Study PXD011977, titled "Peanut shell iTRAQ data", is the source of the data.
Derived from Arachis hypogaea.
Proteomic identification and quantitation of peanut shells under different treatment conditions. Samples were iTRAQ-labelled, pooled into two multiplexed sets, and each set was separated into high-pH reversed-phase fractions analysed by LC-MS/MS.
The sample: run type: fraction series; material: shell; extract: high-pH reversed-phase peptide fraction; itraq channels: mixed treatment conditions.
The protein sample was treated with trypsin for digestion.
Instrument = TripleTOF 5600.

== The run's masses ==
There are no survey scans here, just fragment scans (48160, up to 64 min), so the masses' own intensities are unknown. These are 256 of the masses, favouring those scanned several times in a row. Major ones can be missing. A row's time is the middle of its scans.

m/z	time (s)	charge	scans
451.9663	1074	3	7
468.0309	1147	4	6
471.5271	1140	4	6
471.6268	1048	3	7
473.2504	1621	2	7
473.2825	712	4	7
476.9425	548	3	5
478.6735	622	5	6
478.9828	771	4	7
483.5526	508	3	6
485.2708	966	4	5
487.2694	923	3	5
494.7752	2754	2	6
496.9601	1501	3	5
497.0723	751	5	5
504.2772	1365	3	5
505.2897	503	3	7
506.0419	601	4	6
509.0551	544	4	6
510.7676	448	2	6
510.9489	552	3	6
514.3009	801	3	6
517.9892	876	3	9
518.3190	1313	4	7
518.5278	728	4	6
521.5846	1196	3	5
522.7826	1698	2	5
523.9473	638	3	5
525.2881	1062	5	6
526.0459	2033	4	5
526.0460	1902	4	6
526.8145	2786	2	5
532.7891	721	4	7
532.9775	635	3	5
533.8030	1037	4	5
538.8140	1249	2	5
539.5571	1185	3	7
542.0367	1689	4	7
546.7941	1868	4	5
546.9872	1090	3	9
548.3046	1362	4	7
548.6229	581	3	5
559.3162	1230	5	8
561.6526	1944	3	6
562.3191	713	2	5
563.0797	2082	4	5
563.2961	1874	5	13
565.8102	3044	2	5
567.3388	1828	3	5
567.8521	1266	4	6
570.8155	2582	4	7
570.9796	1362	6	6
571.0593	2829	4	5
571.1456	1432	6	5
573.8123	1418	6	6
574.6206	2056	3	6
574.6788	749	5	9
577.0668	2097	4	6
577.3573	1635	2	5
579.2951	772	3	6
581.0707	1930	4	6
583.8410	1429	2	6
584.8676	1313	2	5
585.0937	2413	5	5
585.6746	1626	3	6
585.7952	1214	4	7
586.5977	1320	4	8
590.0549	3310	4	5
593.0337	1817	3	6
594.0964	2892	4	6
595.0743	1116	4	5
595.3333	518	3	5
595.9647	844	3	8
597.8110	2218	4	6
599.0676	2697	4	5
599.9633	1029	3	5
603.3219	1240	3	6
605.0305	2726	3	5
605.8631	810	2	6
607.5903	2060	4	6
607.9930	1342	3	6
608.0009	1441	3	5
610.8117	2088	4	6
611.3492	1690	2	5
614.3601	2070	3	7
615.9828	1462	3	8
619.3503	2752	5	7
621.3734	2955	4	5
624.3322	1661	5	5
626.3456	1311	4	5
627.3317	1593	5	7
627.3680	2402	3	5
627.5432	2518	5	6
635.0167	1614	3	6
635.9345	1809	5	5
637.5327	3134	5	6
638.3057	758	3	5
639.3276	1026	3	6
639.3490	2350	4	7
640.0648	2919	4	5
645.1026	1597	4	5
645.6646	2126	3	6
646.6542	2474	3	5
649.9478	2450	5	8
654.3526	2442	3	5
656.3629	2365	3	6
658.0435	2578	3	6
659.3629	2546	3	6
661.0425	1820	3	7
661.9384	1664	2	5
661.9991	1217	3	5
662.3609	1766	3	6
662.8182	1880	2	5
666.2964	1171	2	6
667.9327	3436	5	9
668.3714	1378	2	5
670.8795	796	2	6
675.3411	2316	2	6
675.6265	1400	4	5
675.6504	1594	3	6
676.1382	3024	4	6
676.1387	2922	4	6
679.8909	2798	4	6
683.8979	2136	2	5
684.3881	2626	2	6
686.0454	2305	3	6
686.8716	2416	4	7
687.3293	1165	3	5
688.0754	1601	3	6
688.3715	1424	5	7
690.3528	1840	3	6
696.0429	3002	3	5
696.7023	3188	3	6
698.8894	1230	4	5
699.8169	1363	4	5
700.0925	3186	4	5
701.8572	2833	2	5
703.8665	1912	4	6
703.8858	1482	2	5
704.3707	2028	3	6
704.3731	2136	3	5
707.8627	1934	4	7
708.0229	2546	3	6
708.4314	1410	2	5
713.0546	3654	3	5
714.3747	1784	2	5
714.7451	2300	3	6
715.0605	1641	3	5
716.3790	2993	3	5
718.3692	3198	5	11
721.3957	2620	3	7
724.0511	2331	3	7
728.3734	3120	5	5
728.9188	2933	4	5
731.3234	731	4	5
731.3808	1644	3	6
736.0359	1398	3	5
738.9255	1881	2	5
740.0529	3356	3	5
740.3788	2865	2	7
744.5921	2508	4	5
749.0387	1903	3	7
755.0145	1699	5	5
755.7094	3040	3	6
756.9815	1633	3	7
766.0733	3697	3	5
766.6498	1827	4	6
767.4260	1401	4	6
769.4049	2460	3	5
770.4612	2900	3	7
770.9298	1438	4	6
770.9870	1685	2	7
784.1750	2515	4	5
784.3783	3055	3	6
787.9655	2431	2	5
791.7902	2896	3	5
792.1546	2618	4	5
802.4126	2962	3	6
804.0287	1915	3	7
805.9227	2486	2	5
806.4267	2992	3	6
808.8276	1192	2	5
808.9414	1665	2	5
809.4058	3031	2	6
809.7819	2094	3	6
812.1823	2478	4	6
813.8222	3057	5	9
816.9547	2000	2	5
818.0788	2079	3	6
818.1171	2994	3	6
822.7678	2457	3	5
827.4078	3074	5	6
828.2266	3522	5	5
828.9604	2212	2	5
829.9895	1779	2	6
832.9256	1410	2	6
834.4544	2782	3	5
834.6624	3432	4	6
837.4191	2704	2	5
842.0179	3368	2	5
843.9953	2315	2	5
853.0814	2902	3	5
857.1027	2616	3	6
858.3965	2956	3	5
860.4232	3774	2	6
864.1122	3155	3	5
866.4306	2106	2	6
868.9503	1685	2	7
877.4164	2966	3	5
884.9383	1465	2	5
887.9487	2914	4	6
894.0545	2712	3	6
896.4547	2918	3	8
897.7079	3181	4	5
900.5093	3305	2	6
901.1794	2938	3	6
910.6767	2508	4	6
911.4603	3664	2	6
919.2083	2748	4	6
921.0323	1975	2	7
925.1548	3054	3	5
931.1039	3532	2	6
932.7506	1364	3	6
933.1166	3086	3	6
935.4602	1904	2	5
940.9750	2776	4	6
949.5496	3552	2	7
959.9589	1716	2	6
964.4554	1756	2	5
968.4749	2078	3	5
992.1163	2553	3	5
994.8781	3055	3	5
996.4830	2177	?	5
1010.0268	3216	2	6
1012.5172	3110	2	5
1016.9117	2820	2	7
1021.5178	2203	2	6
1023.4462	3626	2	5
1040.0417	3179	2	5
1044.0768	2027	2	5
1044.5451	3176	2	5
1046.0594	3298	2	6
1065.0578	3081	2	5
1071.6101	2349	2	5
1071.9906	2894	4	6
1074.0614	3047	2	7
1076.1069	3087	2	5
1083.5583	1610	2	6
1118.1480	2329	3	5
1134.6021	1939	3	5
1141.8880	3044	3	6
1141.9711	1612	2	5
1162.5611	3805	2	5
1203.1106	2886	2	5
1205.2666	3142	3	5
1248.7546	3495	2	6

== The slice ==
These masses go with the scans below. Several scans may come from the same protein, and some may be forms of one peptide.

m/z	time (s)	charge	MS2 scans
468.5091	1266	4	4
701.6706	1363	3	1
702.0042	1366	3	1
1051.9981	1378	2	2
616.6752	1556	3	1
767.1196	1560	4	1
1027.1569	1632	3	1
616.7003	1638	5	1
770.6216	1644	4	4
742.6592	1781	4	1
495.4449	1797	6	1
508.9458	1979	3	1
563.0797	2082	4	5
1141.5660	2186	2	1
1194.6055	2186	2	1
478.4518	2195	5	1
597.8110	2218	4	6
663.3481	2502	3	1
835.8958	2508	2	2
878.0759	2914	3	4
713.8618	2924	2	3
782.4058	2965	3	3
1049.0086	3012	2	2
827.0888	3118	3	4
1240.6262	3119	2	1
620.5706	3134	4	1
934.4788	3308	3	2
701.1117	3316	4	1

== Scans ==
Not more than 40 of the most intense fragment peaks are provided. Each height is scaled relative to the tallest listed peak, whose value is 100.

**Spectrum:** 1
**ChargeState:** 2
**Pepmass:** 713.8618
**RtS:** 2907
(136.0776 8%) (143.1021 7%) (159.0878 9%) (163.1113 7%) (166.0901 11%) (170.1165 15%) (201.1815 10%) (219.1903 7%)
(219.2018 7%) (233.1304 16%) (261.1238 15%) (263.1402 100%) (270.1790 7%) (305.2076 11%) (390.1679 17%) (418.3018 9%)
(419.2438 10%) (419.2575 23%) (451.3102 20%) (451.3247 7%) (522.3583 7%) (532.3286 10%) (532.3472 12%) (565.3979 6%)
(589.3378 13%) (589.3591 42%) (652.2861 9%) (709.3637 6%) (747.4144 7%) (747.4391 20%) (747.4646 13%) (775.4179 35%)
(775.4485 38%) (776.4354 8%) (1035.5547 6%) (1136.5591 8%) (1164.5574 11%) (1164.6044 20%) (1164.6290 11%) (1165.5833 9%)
Peptide call: (+304.21)-NLGWPYEPF - 99%
Peak identities:
263.1402  y2+
589.3591  b3+
775.4485  b4+
419.2575  b1+
1164.6044  b7+
390.1679  int PYE
233.1304  int PY-CO
261.1238  int PY
532.3472  b2+
652.2861  y5+
136.0776  Imm-Y
1035.5547  b6+

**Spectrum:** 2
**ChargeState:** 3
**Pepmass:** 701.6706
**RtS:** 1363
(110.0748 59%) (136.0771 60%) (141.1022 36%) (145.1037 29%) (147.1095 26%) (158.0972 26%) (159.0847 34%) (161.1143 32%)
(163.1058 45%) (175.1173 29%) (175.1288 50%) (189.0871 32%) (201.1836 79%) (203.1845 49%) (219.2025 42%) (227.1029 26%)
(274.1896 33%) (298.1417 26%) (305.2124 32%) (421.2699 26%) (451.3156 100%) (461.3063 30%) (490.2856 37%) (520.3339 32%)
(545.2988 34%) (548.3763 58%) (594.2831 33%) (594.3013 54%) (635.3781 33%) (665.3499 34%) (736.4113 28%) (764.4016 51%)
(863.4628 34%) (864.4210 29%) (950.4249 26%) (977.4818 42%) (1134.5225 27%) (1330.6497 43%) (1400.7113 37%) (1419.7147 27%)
Peptide call: (+304.21)-SSDAASSSENVEDVFVR - 90%
Peak identities:
594.3013  b3+
764.4016  y6+
665.3499  b4+
863.4628  y7+
274.1896  y2+
520.3339  y4+
305.2124  tag ion
175.1173  y1+

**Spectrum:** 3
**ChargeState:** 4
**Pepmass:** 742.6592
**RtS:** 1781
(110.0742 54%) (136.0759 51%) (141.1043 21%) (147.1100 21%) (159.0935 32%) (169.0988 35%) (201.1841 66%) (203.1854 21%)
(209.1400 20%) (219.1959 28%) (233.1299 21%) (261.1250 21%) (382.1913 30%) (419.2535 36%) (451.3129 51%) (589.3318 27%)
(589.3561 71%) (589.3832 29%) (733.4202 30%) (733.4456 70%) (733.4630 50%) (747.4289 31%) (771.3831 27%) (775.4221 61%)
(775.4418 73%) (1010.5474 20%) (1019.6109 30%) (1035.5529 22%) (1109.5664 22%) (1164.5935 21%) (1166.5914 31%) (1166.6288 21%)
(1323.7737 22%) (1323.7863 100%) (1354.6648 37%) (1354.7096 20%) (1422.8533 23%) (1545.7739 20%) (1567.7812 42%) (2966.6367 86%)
Relative to scan 1, this peptide measures about 1540.90 Da heavier. The peaks in common include that scan's b1+, b3+, b4+, b6+ and b7+.
Peptide call: (+304.21)-NLGWPYEPFHVPEDVK(+304.21)K(+304.21) - 99%
Peak identities:
1323.7863  y6+
775.4418  b4+
589.3561  b3+
110.0742  Imm-H
451.3129  y1+
136.0759  Imm-Y
419.2535  b1+
159.0935  Imm-W
1422.8533  y7+
1035.5529  b6+
1164.5935  b7+
1545.7739  b10+

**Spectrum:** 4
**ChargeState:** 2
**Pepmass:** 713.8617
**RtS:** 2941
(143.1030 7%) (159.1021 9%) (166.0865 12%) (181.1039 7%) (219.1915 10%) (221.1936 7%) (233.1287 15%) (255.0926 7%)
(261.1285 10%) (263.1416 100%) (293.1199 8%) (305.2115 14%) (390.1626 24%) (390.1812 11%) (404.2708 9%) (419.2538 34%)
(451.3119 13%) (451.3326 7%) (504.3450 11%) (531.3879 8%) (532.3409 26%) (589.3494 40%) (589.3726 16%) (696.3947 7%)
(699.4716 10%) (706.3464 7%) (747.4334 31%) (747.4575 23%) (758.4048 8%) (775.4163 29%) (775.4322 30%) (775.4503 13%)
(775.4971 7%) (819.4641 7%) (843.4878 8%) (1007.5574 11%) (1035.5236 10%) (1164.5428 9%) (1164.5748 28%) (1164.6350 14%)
The same precursor as scan 1. The peaks in common include scan 1's b1+, b2+, b3+, b4+ and y2+.
Peptide call: (+304.21)-NLGWPYEPF - 99%
Peak identities:
263.1416  y2+
419.2538  b1+
775.4322  b4+
532.3409  b2+
589.3726  b3+
305.2115  tag ion
166.0865  y1+
504.3450  a2+
758.4048  b4-NH3+

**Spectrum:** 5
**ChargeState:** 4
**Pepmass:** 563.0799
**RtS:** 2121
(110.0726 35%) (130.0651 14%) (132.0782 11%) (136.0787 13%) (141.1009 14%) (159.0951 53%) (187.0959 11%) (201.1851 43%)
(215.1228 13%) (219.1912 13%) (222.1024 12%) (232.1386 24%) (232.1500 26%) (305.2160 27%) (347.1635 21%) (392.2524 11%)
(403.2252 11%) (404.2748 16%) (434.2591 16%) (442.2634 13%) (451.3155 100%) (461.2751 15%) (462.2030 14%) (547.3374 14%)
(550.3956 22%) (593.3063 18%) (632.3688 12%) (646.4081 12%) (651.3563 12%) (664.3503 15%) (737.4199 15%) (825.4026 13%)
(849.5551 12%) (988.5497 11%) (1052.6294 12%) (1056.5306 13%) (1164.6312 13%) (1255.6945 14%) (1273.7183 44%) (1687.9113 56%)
Peptide call: (+304.21)-RFEALGWHVIWVK(+304.21) - 99%
Peak identities:
451.3155  y1+
110.0726  Imm-H
550.3956  y2+
461.2751  b5++
737.4199  b3+
1164.6312  b7+
849.5551  y4+
651.3563  b8++

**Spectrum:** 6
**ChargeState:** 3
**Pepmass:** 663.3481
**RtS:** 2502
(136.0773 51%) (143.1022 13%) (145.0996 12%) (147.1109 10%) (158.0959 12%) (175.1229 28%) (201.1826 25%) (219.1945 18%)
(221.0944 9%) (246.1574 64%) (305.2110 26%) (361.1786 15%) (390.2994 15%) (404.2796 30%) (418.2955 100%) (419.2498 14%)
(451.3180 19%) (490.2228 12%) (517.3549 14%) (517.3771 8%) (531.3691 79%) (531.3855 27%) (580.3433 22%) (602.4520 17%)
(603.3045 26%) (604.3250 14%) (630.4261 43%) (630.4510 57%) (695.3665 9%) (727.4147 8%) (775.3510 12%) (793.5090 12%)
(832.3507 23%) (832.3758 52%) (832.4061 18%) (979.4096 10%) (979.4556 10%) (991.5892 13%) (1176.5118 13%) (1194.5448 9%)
Peptide call: (+304.21)-ILVYGGTFGGDLEDAR selected as M+1 - 65%; alternatively (+304.21)-ILVYGASFGGDLEDAR selected as M+1 - 30%
Peak identities (first sequence):
418.2955  b1+
246.1574  y2+
630.4510  b3+
832.3758  y8+
136.0773  Imm-Y
531.3855  b2+
603.3045  y5+
305.2110  tag ion
602.4520  a3+
361.1786  y3+
390.2994  a1+
1176.5118  y12-H2O+
793.5090  b4+
775.3510  y7+
490.2228  y4+
979.4556  y9+
1194.5448  y12+

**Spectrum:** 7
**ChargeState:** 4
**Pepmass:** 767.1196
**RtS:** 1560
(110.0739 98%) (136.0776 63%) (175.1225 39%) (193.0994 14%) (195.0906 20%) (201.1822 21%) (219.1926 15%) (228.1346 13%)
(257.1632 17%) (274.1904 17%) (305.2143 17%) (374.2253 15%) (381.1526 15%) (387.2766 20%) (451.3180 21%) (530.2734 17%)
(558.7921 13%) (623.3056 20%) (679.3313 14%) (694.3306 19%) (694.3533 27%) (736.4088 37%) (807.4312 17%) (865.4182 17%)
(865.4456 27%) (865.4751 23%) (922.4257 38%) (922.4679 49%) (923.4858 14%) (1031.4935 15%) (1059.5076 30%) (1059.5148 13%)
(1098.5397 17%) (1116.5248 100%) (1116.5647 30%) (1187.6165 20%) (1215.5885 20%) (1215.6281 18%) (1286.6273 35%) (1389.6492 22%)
Peptide call: (+304.21)-C(+57.02)GTALDHGVAAVGYGSEGGHEYWIVR - 99%
Peak identities:
1116.5248  b8+
110.0739  Imm-H
136.0776  Imm-Y
922.4679  b6+
736.4088  y5+
1286.6273  b10+
1116.5647  y9+
694.3533  b4+
865.4456  y6+
1389.6492  y12+
1187.6165  a9+
387.2766  y3+
623.3056  b3+
1215.6281  b9+
530.2734  b7++
257.1632  y2-NH3+
305.2143  tag ion
807.4312  b5+
274.1904  y2+
1098.5397  b8-H2O+
381.1526  int EGGH
228.1346  int GVA
1059.5148  b7+
558.7921  y9++

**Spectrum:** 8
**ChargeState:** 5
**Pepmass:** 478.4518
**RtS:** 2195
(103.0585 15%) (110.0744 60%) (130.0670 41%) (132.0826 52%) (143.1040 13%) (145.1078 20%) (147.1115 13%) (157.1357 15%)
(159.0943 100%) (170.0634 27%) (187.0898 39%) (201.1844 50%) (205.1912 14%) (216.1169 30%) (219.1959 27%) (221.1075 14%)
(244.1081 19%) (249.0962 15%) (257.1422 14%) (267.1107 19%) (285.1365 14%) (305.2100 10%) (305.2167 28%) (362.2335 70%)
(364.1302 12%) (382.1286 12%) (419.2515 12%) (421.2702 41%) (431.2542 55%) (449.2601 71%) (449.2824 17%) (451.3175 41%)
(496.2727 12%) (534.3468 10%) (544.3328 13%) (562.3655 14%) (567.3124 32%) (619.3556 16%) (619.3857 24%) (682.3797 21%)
Peptide call: (+304.21)-GSLGWAIDEHFGSFEK(+304.21) - 60%
Peak identities:
159.0943  Imm-W
449.2601  b2+
362.2335  b1+
431.2542  b2-H2O+
451.3175  y1+
421.2702  a2+
544.3328  b3-H2O+
534.3468  a3+
305.2100  tag ion

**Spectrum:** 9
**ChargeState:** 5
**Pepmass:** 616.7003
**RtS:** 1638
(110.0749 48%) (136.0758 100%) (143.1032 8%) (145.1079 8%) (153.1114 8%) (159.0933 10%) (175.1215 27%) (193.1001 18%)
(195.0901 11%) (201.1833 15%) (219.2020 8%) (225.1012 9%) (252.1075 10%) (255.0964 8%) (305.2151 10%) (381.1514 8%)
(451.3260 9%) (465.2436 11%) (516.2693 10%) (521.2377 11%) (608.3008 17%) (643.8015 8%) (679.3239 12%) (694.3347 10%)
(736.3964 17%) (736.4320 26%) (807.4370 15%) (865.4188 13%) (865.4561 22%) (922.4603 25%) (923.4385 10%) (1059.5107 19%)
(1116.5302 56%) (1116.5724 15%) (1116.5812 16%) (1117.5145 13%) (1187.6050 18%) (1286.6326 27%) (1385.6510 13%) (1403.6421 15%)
Peptide call: (+304.21)-C(+57.02)GTALDHGVAAVGYGTEGGHEYWIVR - 90%
Peak identities:
136.0758  Imm-Y
1116.5302  b8+
1286.6326  b10+
175.1215  y1+
922.4603  b6+
865.4561  y6+
1059.5107  b7+
608.3008  b9++
1403.6421  b24++
1116.5724  y9+
807.4370  b5+
1385.6510  y12-H2O+
465.2436  b1+
252.1075  int GGH
305.2151  tag ion
159.0933  Imm-W
381.1514  int EGGH

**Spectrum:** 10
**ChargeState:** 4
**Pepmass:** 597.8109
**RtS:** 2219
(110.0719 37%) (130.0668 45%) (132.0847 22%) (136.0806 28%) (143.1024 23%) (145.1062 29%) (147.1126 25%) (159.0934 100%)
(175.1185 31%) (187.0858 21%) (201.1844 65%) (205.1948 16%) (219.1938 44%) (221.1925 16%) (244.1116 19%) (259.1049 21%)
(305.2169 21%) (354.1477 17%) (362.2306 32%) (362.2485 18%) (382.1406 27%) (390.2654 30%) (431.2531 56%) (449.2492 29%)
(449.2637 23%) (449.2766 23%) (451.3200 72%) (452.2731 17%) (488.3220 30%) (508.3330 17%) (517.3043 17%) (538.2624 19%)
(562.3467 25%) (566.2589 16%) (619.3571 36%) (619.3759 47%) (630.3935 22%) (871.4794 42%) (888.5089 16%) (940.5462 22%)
Peptide call: (+304.21)-GSLGWAIDEHFGSFEK(+304.21) - 90%
Peak identities:
159.0934  Imm-W
451.3200  y1+
431.2531  b2-H2O+
619.3759  b4+
871.4794  y5+
110.0719  Imm-H
362.2306  b1+
562.3467  b3+
449.2637  b2+

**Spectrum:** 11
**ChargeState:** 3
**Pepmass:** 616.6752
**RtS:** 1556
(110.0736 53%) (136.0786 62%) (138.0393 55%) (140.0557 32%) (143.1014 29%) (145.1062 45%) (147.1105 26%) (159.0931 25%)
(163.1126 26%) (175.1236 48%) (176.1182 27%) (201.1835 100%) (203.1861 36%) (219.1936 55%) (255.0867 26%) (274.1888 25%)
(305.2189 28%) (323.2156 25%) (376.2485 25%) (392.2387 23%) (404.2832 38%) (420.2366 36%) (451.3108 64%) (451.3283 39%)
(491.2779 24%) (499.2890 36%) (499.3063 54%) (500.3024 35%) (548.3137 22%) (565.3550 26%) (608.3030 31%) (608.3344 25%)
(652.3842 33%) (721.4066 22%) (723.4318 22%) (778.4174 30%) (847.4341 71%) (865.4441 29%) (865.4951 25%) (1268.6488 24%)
Peptide call: (+304.21)-STDLGSIFASNK(+304.21) - 99%
Peak identities:
847.4341  b6-H2O+
451.3108  y1+
652.3842  y3+
608.3030  b3+
778.4174  b5+
865.4441  b6+
565.3550  y2+
392.2387  b1+
721.4066  b4+
723.4318  y4+

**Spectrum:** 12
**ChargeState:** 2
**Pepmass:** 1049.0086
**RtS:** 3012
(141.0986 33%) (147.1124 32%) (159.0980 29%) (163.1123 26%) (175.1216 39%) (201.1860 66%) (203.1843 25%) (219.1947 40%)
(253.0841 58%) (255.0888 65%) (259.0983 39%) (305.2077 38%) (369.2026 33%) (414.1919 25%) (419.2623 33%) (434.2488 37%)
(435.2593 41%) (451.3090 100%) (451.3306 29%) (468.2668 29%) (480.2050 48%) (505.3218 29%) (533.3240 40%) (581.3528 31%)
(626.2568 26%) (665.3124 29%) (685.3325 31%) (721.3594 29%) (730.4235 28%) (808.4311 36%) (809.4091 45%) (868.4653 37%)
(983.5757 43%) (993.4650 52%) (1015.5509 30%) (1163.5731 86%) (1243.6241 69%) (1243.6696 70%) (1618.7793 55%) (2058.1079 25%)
Peptide call: unknown

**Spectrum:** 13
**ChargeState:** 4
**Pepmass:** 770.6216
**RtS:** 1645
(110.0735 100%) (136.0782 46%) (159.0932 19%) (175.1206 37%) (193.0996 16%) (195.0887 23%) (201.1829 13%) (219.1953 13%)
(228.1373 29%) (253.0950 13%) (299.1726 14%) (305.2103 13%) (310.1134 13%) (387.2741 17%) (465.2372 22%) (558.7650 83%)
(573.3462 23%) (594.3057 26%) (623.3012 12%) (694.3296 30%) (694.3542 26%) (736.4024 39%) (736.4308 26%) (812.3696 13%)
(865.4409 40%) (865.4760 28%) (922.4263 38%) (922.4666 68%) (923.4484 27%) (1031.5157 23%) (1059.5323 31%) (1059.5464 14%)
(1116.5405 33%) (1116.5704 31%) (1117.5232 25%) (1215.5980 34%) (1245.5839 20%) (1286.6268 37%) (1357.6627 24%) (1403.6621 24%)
Same neutral mass as scan 9, in a different charge state and at about the same time. Shared peaks include scan 9's b1+, b6+, b7+, b8+, b10+, y1+, y6+ and y9+.
Peptide call: (+304.21)-C(+57.02)GTALDHGVAAVGYGTEGGHEYWIVR - 99%
Peak identities:
110.0735  Imm-H
558.7650  b8++
922.4666  b6+
136.0782  Imm-Y
865.4409  y6+
736.4024  y5+
175.1206  y1+
1286.6268  b10+
1215.5980  b9+
1116.5405  b8+
1059.5323  b7+
1116.5704  y9+
694.3542  b4+
1403.6621  y12+
1357.6627  b11+
1031.5157  a7+
573.3462  y4+
465.2372  b1+
1245.5839  y10+
159.0932  Imm-W
387.2741  y3+
305.2103  tag ion
310.1134  int DHG
812.3696  y14++
623.3012  b3+

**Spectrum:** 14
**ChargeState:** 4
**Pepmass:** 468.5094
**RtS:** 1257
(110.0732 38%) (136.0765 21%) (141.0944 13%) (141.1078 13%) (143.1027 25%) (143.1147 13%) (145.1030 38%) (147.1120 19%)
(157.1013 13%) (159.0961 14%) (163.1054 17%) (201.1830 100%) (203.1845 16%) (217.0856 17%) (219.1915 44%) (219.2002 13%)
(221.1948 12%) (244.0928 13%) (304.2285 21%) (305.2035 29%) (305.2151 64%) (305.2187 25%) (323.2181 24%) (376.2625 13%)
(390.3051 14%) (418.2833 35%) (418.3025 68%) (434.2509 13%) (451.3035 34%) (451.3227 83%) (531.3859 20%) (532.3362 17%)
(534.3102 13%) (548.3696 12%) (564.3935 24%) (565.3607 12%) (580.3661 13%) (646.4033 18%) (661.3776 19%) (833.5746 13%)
Peptide call: (+304.21)-LLDDSNESELK(+304.21) - 98%
Peak identities:
451.3227  y1+
418.3025  b1+
305.2151  tag ion
564.3935  y2+
531.3859  b2+
646.4033  b3+
390.3051  a1+

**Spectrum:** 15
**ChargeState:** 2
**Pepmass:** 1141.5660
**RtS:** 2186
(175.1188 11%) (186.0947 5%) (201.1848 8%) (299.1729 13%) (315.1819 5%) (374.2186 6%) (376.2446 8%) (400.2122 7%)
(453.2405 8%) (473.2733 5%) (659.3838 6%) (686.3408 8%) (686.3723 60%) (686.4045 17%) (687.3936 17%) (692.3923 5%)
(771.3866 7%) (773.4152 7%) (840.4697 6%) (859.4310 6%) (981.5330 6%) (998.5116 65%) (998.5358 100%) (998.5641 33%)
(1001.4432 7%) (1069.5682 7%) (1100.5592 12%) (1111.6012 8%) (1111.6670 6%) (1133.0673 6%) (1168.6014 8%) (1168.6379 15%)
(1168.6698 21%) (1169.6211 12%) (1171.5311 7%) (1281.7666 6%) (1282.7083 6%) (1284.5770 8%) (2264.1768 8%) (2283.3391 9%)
Peptide call: NAITANWDDIGIPQNSVVQAR - 99%
Peak identities:
998.5358  y9+
1168.6379  y11+
299.1729  b3+
175.1188  y1+
453.2405  b5-H2O+
1111.6012  y10+
771.3866  b7+
1001.4432  b9+
1171.5311  b11+
400.2122  b4+
773.4152  y7+
659.3838  y6+
374.2186  y3+
1133.0673  precursor-NH3++

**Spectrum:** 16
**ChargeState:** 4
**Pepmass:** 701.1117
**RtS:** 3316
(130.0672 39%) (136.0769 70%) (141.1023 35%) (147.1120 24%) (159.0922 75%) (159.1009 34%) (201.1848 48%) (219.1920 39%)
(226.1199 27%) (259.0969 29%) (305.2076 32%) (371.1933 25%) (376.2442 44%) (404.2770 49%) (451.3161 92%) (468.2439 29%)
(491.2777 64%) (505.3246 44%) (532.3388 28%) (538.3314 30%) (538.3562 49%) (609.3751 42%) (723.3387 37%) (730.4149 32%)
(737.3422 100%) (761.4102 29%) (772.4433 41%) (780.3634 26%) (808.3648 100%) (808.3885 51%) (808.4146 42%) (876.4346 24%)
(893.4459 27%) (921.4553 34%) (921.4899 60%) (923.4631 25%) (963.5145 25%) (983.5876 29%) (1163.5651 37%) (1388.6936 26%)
Peptide call: (+304.21)-ADMDALPLQELVNWEYASK(+304.21) - 99%
Peak identities:
737.3422  b4+
451.3161  y1+
159.0922  Imm-W
136.0769  Imm-Y
491.2777  b2+
808.3885  b5+
538.3562  y2+
376.2442  b1+
609.3751  y3+
772.4433  y4+
921.4553  b6+
468.2439  int PLQE
1388.6936  b10+
371.1933  int LQE

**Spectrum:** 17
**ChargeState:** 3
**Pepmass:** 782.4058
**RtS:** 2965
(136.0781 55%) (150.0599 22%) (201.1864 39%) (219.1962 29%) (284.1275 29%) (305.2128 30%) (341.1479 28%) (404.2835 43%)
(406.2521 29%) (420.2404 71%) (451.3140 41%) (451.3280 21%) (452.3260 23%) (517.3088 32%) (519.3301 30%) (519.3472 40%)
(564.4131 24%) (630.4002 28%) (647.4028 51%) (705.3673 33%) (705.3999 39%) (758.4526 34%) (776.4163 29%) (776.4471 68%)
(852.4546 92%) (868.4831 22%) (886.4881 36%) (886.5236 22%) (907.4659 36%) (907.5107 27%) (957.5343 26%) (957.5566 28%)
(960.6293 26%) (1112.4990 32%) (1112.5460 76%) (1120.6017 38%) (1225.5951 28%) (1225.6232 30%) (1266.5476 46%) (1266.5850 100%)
Peptide call: (+304.21)-VFTSEDELYAQQILSAAR - 99%
Peak identities:
1112.5460  b7+
136.0781  Imm-Y
404.2835  b1+
1120.6017  y10+
758.4526  y7+
517.3088  y5+
305.2128  tag ion
1225.6232  b8+
776.4163  precursor-H2O+++
957.5566  y9+
630.4002  y6+
886.5236  y8+
868.4831  b5+

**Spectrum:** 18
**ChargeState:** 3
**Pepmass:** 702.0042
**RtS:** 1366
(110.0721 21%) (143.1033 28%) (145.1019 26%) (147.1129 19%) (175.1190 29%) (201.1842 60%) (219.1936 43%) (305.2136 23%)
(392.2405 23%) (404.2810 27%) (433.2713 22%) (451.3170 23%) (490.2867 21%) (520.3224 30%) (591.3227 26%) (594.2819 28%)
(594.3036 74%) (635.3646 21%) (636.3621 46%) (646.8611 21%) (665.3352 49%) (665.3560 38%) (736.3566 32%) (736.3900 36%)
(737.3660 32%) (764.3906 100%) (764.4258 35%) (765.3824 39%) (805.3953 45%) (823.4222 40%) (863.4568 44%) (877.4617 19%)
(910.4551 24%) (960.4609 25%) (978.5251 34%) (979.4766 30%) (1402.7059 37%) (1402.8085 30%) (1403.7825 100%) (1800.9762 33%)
Peptide call: (+304.21)-SSDAASSSENVEDVFVR selected as M+1 - 95%
Peak identities:
764.3906  y6+
594.3036  b3+
665.3352  b4+
805.3953  b6-H2O+
863.4568  y7+
823.4222  b6+
736.3900  b5+
520.3224  y4+
979.4766  b8-H2O+
175.1190  y1+
960.4609  y8-NH3+
910.4551  b7+
305.2136  tag ion
392.2405  b1+

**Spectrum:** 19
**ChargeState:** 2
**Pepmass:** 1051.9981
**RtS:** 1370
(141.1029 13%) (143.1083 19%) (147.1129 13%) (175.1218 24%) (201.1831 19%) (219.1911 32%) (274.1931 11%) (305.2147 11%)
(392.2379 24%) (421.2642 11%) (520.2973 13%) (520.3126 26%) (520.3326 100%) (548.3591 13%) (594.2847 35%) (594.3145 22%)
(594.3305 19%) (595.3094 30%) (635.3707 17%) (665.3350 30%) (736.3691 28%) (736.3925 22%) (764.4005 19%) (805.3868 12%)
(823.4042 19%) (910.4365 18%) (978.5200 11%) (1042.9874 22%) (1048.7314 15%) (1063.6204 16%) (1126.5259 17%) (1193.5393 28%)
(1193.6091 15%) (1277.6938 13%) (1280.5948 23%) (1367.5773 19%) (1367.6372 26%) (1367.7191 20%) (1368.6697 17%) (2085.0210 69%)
The same neutral mass as scan 2, in a different charge state and at about the same time. The peaks in common include that scan's b3+, b4+, y1+, y4+ and y6+.
Peptide call: (+304.21)-SSDAASSSENVEDVFVR - 99%
Peak identities:
520.3326  y4+
665.3350  b4+
736.3691  b5+
1367.6372  y12+
175.1218  y1+
392.2379  b1+
1280.5948  y11+
594.3145  b3+
1042.9874  precursor-H2O++
764.4005  y6+
823.4042  b6+
910.4365  b7+
1126.5259  b9+
805.3868  b6-H2O+
421.2642  y3+

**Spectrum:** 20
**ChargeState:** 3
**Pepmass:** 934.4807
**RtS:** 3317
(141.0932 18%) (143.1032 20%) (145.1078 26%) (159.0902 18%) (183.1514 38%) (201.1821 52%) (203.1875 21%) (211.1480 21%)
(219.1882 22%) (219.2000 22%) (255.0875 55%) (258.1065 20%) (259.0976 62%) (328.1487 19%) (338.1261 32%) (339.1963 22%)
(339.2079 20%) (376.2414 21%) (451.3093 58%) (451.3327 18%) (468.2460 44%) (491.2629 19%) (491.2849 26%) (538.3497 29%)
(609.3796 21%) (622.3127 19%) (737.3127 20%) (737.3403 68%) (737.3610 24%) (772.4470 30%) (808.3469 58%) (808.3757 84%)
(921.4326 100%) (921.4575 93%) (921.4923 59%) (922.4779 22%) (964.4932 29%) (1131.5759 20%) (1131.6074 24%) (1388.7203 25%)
The same neutral mass as scan 16, in a different charge state and at about the same time. The peaks in common include that scan's b4+, b5+, b6+, b10+, y1+, y2+, y3+ and y4+.
Peptide call: (+304.21)-ADMDALPLQELVNWEYASK(+304.21) - 99%
Peak identities:
921.4575  b6+
808.3757  b5+
737.3403  b4+
451.3093  y1+
468.2460  int PLQE
772.4470  y4+
538.3497  y2+
491.2849  b2+
1388.7203  b10+
1131.6074  b8+
609.3796  y3+
376.2414  b1+
622.3127  b3+
159.0902  Imm-W

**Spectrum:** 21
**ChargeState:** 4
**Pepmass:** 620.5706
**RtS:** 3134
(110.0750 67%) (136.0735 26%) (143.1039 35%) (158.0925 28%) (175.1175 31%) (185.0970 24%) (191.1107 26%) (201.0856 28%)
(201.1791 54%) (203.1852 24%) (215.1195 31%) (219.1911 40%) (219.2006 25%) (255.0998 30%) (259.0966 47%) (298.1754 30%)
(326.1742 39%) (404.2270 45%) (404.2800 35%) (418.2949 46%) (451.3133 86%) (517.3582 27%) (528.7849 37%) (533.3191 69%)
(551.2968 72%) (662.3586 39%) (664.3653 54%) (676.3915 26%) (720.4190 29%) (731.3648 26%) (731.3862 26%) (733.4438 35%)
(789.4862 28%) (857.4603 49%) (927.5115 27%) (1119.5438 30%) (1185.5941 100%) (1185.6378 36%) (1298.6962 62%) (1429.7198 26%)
Peptide call: (+304.21)-VITDHGEELMADTVLFATGR - 99%
Peak identities:
1185.5941  b8+
551.2968  y5+
1298.6962  b9+
664.3653  y6+
404.2270  y4+
528.7849  b7++
404.2800  b1+
733.4438  b4+
175.1175  y1+
158.0925  y1-NH3+
517.3582  b2+
927.5115  b6+
1429.7198  b10+

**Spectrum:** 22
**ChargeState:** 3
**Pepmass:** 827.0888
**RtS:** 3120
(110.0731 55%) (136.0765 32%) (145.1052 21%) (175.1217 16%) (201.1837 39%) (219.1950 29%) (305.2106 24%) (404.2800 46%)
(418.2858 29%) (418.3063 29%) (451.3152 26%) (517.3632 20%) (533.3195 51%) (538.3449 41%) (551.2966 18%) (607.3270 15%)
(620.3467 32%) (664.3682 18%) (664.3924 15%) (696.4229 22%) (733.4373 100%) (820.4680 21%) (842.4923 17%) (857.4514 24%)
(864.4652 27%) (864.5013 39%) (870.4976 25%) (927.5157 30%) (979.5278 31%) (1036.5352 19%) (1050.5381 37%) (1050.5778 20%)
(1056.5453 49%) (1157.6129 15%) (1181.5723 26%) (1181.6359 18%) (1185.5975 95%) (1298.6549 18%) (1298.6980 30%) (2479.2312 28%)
Same neutral mass as scan 21, at another charge and at about the same time. The peaks in common include scan 21's b2+, b4+, b6+, b8+, b9+, y1+, y5+ and y6+.
Peptide call: (+304.21)-VITDHGEELMADTVLFATGR - 99%
Peak identities:
733.4373  b4+
1185.5975  b8+
110.0731  Imm-H
1056.5453  b7+
404.2800  b1+
864.5013  y8+
1050.5381  y10+
979.5278  y9+
927.5157  b6+
1298.6980  b9+
870.4976  b5+
305.2106  tag ion
517.3632  b2+
551.2966  y5+
664.3682  y6+
175.1217  y1+
1157.6129  a8+

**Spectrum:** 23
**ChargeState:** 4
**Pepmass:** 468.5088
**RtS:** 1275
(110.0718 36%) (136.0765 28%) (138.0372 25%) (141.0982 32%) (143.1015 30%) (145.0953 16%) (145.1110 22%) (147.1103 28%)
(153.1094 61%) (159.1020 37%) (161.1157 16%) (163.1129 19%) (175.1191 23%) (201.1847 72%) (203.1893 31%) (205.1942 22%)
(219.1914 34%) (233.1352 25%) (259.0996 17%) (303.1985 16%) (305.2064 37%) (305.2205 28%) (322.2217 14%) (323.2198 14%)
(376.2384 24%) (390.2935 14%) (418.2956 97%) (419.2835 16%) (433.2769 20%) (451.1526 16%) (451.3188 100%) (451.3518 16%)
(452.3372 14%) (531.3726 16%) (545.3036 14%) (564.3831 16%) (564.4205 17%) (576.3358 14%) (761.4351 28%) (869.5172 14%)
The same precursor as scan 14 and at about the same time. The peaks in common include scan 14's b1+, b2+ and y1+.
Peptide call: (+304.21)-LLDDSNESELK(+304.21) - 90%
Peak identities:
451.3188  y1+
418.2956  b1+
761.4351  b4+
531.3726  b2+

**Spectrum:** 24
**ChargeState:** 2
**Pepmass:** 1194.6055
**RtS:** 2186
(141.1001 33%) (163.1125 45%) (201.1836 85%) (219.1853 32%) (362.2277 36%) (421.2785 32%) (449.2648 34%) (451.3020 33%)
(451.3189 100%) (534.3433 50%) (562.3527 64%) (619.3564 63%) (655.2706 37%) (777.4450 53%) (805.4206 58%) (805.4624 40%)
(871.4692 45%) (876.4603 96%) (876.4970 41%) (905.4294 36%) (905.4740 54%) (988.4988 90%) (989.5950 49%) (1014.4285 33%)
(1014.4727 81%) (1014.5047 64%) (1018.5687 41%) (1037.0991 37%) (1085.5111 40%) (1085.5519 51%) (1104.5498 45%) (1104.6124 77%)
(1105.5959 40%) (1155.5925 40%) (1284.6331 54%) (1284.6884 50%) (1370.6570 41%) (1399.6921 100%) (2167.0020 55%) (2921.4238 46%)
Same neutral mass as scan 10, in a different charge state. Recurring here: scan 10's b1+, b2+, b3+, y1+ and y5+.
Peptide call: (+304.21)-GSLGWAIDEHFGSFEK(+304.21) - 99%
Peak identities:
1399.6921  y9+
451.3189  y1+
1104.6124  b8+
562.3527  b3+
1284.6331  y8+
871.4692  y5+
876.4970  b6+
1018.5687  y6+
805.4624  b5+
1155.5925  y7+
362.2277  b1+
905.4294  y13-NH3++
449.2648  b2+
421.2785  a2+

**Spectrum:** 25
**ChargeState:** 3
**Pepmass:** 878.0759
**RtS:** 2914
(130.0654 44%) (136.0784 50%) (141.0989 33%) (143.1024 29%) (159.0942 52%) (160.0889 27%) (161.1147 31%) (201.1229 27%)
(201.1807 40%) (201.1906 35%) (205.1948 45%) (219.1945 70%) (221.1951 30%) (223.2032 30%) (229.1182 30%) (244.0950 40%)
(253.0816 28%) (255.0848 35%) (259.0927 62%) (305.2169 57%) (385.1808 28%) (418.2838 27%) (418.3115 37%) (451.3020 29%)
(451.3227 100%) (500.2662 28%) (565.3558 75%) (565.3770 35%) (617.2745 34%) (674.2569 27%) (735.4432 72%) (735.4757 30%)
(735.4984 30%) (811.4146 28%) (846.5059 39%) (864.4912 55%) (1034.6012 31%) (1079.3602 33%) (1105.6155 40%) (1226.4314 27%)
Peptide call: DQGGC(+57.02)GSC(+57.02)WAFSTIAAVEGINK(+304.21) - 90%
Peak identities:
451.3227  y1+
565.3558  y2+
159.0942  Imm-W
244.0950  b2+
846.5059  y5-H2O+
1079.3602  b10+
1034.6012  y7+
735.4757  y4+
1226.4314  b11+

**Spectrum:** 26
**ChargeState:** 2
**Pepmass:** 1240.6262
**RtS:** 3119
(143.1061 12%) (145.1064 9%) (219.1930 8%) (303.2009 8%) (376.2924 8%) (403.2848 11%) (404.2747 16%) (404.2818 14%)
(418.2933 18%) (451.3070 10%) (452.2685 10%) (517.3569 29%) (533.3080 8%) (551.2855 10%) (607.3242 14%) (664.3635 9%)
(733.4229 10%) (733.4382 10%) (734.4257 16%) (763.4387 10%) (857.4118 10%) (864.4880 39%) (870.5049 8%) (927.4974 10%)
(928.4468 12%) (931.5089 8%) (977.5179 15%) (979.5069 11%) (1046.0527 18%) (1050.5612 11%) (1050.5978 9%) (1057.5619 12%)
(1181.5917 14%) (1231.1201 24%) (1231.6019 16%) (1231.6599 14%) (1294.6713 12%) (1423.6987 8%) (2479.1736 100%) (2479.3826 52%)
Peptide call: (+304.21)-VITDHGEELMADTVLFATGR selected as M+1 - 99%
Peak identities:
864.4880  y8+
517.3569  b2+
1231.1201  precursor-H2O++
1231.6019  precursor-NH3++
1181.5917  y11+
404.2818  b1+
1294.6713  y12+
979.5069  y9+
1050.5612  y10+
763.4387  y7+
733.4382  b4+
551.2855  y5+
927.4974  b6+
664.3635  y6+
1423.6987  y13+
376.2924  a1+
870.5049  b5+

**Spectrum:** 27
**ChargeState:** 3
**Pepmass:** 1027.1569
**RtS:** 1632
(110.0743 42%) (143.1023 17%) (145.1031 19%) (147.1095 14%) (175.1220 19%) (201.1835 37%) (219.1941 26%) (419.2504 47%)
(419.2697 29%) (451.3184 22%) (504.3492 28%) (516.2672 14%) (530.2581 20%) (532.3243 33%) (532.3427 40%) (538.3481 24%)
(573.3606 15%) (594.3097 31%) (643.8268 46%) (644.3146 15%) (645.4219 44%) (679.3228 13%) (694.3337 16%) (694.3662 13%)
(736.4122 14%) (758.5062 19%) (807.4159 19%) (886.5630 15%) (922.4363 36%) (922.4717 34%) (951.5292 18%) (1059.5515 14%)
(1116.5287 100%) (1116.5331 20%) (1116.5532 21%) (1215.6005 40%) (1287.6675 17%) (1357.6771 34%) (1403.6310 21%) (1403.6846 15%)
The same neutral mass as scan 13, in a different charge state and at about the same time. Recurring here: scan 13's b8+, b9+, b11+, y1+, y4+, y5+, y9+ and y12+.
Peptide call: (+304.21)-C(+57.02)GTALDHGVAAVGYGTEGGHEYWIVR - 90%
Peak identities:
643.8268  b10++
1215.6005  b9+
922.4717  b6+
1357.6771  b11+
1116.5532  y9+
530.2581  b7++
1116.5331  b8+
175.1220  y1+
573.3606  y4+
1403.6846  y12+
1059.5515  y8+
736.4122  y5+

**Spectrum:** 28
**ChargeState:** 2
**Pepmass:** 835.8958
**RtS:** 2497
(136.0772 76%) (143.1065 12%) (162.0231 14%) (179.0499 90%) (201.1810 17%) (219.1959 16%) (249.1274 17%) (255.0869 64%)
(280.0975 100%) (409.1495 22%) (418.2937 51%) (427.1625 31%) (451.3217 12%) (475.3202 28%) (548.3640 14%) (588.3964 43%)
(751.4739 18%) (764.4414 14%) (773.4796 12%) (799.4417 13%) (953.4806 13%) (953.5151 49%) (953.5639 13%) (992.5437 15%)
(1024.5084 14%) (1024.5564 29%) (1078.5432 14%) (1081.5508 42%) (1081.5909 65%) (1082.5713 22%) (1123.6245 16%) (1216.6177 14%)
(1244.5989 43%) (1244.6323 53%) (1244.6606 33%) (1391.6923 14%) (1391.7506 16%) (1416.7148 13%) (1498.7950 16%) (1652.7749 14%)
Peptide call: (+304.21)-LGIYSDAGYFTC(+57.02) - 99%
Peak identities:
280.0975  y2+
179.0499  y1+
136.0772  Imm-Y
1081.5909  b8+
1244.6323  b9+
418.2937  b1+
953.5151  b6+
588.3964  b3+
427.1625  y3+
1024.5564  b7+
475.3202  b2+
409.1495  y3-H2O+
751.4739  b4+
1391.6923  b10+

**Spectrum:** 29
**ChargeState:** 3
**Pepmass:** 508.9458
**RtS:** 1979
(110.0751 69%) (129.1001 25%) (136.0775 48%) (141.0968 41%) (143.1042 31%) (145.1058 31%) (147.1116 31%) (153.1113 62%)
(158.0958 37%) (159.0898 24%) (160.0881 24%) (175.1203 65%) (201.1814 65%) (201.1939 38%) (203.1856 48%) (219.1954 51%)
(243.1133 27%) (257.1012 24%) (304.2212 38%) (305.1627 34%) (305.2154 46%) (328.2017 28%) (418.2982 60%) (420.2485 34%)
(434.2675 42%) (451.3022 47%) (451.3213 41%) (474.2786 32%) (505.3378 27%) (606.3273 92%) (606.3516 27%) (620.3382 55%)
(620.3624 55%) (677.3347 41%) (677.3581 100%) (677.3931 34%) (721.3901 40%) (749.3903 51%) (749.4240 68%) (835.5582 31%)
Peptide call: (+304.21)-LSDEVAGNLFR - 99%
Peak identities:
606.3273  y5+
175.1203  y1+
418.2982  b1+
620.3624  b3+
749.3903  b4+
305.2154  tag ion
158.0958  y1-NH3+
305.1627  y2-NH3+
505.3378  b2+

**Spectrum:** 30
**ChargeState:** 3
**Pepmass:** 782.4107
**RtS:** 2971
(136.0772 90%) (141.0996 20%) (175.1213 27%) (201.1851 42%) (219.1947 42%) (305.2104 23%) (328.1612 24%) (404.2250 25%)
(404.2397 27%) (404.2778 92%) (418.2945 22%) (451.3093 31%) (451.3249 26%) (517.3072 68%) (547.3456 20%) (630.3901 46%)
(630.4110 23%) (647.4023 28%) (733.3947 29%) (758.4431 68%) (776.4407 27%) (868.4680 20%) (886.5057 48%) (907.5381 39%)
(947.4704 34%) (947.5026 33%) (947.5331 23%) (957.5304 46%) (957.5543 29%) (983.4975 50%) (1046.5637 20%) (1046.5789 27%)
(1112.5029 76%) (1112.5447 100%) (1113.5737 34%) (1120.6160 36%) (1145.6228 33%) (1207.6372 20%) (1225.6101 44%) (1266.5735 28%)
Same precursor as scan 17 and at about the same time. Recurring here: that scan's b7+, b8+, y5+, y6+, y7+, y8+, y9+ and y10+.
Peptide call: (+304.21)-VFTSEDELYAQQILSAAR - 99%
Peak identities:
1112.5447  b7+
404.2778  b1+
136.0772  Imm-Y
517.3072  y5+
758.4431  y7+
983.4975  b6+
886.5057  y8+
630.3901  y6+
1225.6101  b8+
1120.6160  y10+
957.5543  y9+
175.1213  y1+
404.2250  y4+
328.1612  int AQQ
305.2104  tag ion
1207.6372  b8-H2O+
868.4680  b5+

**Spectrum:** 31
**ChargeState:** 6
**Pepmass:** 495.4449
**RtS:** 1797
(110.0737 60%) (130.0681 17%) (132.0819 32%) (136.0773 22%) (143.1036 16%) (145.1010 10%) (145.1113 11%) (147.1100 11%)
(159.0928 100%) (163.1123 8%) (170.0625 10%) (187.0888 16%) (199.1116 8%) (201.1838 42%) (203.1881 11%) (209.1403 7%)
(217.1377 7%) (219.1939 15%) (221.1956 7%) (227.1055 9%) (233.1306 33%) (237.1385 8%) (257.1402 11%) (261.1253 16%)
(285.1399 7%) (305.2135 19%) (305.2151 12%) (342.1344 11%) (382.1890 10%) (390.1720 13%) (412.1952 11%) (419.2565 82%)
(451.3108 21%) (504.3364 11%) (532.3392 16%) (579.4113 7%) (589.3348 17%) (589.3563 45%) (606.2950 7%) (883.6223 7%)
Same neutral mass as scan 3, in a different charge state and at about the same time. Recurring here: that scan's b1+, b3+ and y1+.
Peptide call: (+304.21)-NLGWPYEPFHVPEDVK(+304.21)K(+304.21) - 90%
Peak identities:
159.0928  Imm-W
419.2565  b1+
110.0737  Imm-H
589.3563  b3+
233.1306  int PY-CO
136.0773  Imm-Y
451.3108  y1+
305.2135  tag ion
261.1253  int PY
532.3392  b2+
504.3364  a2+
382.1890  int PFH
883.6223  y2+

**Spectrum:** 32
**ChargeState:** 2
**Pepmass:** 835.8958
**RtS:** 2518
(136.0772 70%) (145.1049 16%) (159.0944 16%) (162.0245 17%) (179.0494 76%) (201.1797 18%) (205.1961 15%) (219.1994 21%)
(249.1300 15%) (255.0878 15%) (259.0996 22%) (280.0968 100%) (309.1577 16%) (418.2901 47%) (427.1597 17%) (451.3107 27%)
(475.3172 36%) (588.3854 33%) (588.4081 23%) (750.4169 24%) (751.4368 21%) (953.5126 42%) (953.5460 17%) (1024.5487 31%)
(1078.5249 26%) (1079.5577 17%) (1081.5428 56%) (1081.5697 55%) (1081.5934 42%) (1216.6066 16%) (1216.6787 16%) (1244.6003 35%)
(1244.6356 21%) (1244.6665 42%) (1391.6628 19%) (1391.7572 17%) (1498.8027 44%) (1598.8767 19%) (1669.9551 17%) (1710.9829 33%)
The same precursor as scan 28 and at about the same time. The peaks in common include scan 28's b3+, b6+, b7+, b8+, b9+, y1+, y2+ and y3+.
Peptide call: (+304.21)-LGIYSDAGYFTC(+57.02) - 99%
Peak identities:
280.0968  y2+
179.0494  y1+
136.0772  Imm-Y
418.2901  b1+
953.5126  b6+
1081.5934  b8+
475.3172  b2+
1024.5487  b7+
588.4081  b3+
1244.6356  b9+
427.1597  y3+

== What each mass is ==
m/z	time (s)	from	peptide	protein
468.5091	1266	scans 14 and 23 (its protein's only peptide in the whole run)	(+304.21)-LLDDSNESELK(+304.21)	Glycosyltransferase (A0A445DY27) (rests on one peptide)
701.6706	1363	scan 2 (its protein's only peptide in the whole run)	(+304.21)-SSDAASSSENVEDVFVR	SUMO-activating enzyme subunit (A0A444XYY5) (rests on one peptide)
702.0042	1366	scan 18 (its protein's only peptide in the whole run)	(+304.21)-SSDAASSSENVEDVFVR selected as M+1	SUMO-activating enzyme subunit (A0A444XYY5) (rests on one peptide)
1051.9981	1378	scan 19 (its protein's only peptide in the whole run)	(+304.21)-SSDAASSSENVEDVFVR	SUMO-activating enzyme subunit (A0A444XYY5) (rests on one peptide)
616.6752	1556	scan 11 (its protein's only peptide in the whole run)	(+304.21)-STDLGSIFASNK(+304.21)	Protein kinase domain-containing protein (A0A445B3Z7) (rests on one peptide)
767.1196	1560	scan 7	(+304.21)-C(+57.02)GTALDHGVAAVGYGSEGGHEYWIVR	a variant or close relative of Cysteine proteinase (A0A445CXS3)
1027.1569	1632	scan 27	(+304.21)-C(+57.02)GTALDHGVAAVGYGTEGGHEYWIVR	Cysteine proteinase (A0A445CXS3)
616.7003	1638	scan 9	(+304.21)-C(+57.02)GTALDHGVAAVGYGTEGGHEYWIVR	Cysteine proteinase (A0A445CXS3)
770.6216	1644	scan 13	(+304.21)-C(+57.02)GTALDHGVAAVGYGTEGGHEYWIVR	Cysteine proteinase (A0A445CXS3)
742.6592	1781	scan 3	(+304.21)-NLGWPYEPFHVPEDVK(+304.21)K(+304.21)	transketolase (A0A444XUY6)
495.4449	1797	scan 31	(+304.21)-NLGWPYEPFHVPEDVK(+304.21)K(+304.21)	transketolase (A0A444XUY6)
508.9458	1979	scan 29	(+304.21)-LSDEVAGNLFR	Protein TIC110 (A0A444YBN6)
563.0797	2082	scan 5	(+304.21)-RFEALGWHVIWVK(+304.21)	transketolase (A0A444XUY6)
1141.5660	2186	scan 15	NAITANWDDIGIPQNSVVQAR	Alpha-galactosidase (A0A445B8K1)
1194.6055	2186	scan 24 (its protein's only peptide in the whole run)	(+304.21)-GSLGWAIDEHFGSFEK(+304.21)	Superoxide dismutase (A0A444X4W6) (rests on one peptide)
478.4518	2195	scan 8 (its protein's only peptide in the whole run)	(+304.21)-GSLGWAIDEHFGSFEK(+304.21) (uncertain)	Superoxide dismutase (A0A444X4W6), if the peptide is right (rests on one peptide)
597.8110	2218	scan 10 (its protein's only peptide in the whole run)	(+304.21)-GSLGWAIDEHFGSFEK(+304.21)	Superoxide dismutase (A0A444X4W6) (rests on one peptide)
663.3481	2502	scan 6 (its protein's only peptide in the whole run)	(+304.21)-ILVYGGTFGGDLEDAR selected as M+1 (uncertain)	Glutathione reductase (A0A444XR59), if the peptide is right (rests on one peptide)
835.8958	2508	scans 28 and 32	(+304.21)-LGIYSDAGYFTC(+57.02)	Alpha-galactosidase (A0A445B8K1)
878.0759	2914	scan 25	DQGGC(+57.02)GSC(+57.02)WAFSTIAAVEGINK(+304.21)	Cysteine proteinase (A0A445CXS3)
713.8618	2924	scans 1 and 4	(+304.21)-NLGWPYEPF	transketolase (A0A444XUY6)
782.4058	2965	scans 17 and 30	(+304.21)-VFTSEDELYAQQILSAAR	Peptidase M20 dimerisation domain-containing protein (A0A445B644)
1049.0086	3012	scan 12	no label	-
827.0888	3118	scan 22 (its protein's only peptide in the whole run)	(+304.21)-VITDHGEELMADTVLFATGR	Glutathione reductase (A0A444XR59) (rests on one peptide)
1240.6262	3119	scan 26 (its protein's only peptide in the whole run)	(+304.21)-VITDHGEELMADTVLFATGR selected as M+1	Glutathione reductase (A0A444XR59) (rests on one peptide)
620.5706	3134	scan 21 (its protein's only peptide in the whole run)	(+304.21)-VITDHGEELMADTVLFATGR	Glutathione reductase (A0A444XR59) (rests on one peptide)
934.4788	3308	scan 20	(+304.21)-ADMDALPLQELVNWEYASK(+304.21)	Peptidase M20 dimerisation domain-containing protein (A0A445B644)
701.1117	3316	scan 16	(+304.21)-ADMDALPLQELVNWEYASK(+304.21)	Peptidase M20 dimerisation domain-containing protein (A0A445B644)

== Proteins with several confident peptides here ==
- Scans 1, 3, 4, 5 and 31: 3 peptides of transketolase (Ahy_B09g099515, A0A444XUY6). These scans cover residues 302-314 and 375-391 of its 761 residues.
- Scans 7, 9, 13, 25 and 27: 3 peptides of Cysteine proteinase (Ahy_A06g030910, A0A445CXS3) or of its close relatives.
- Scans 15, 28 and 32: 2 peptides of Alpha-galactosidase (Ahy_A10g050066, A0A445B8K1). These scans cover residues 133-144 and 354-374 of its 408 residues.
- Scans 16, 17, 20 and 30: 2 peptides of Peptidase M20 dimerisation domain-containing protein (Ahy_A10g048892, A0A445B644). These scans cover residues 19-36 and 102-120 of its 423 residues.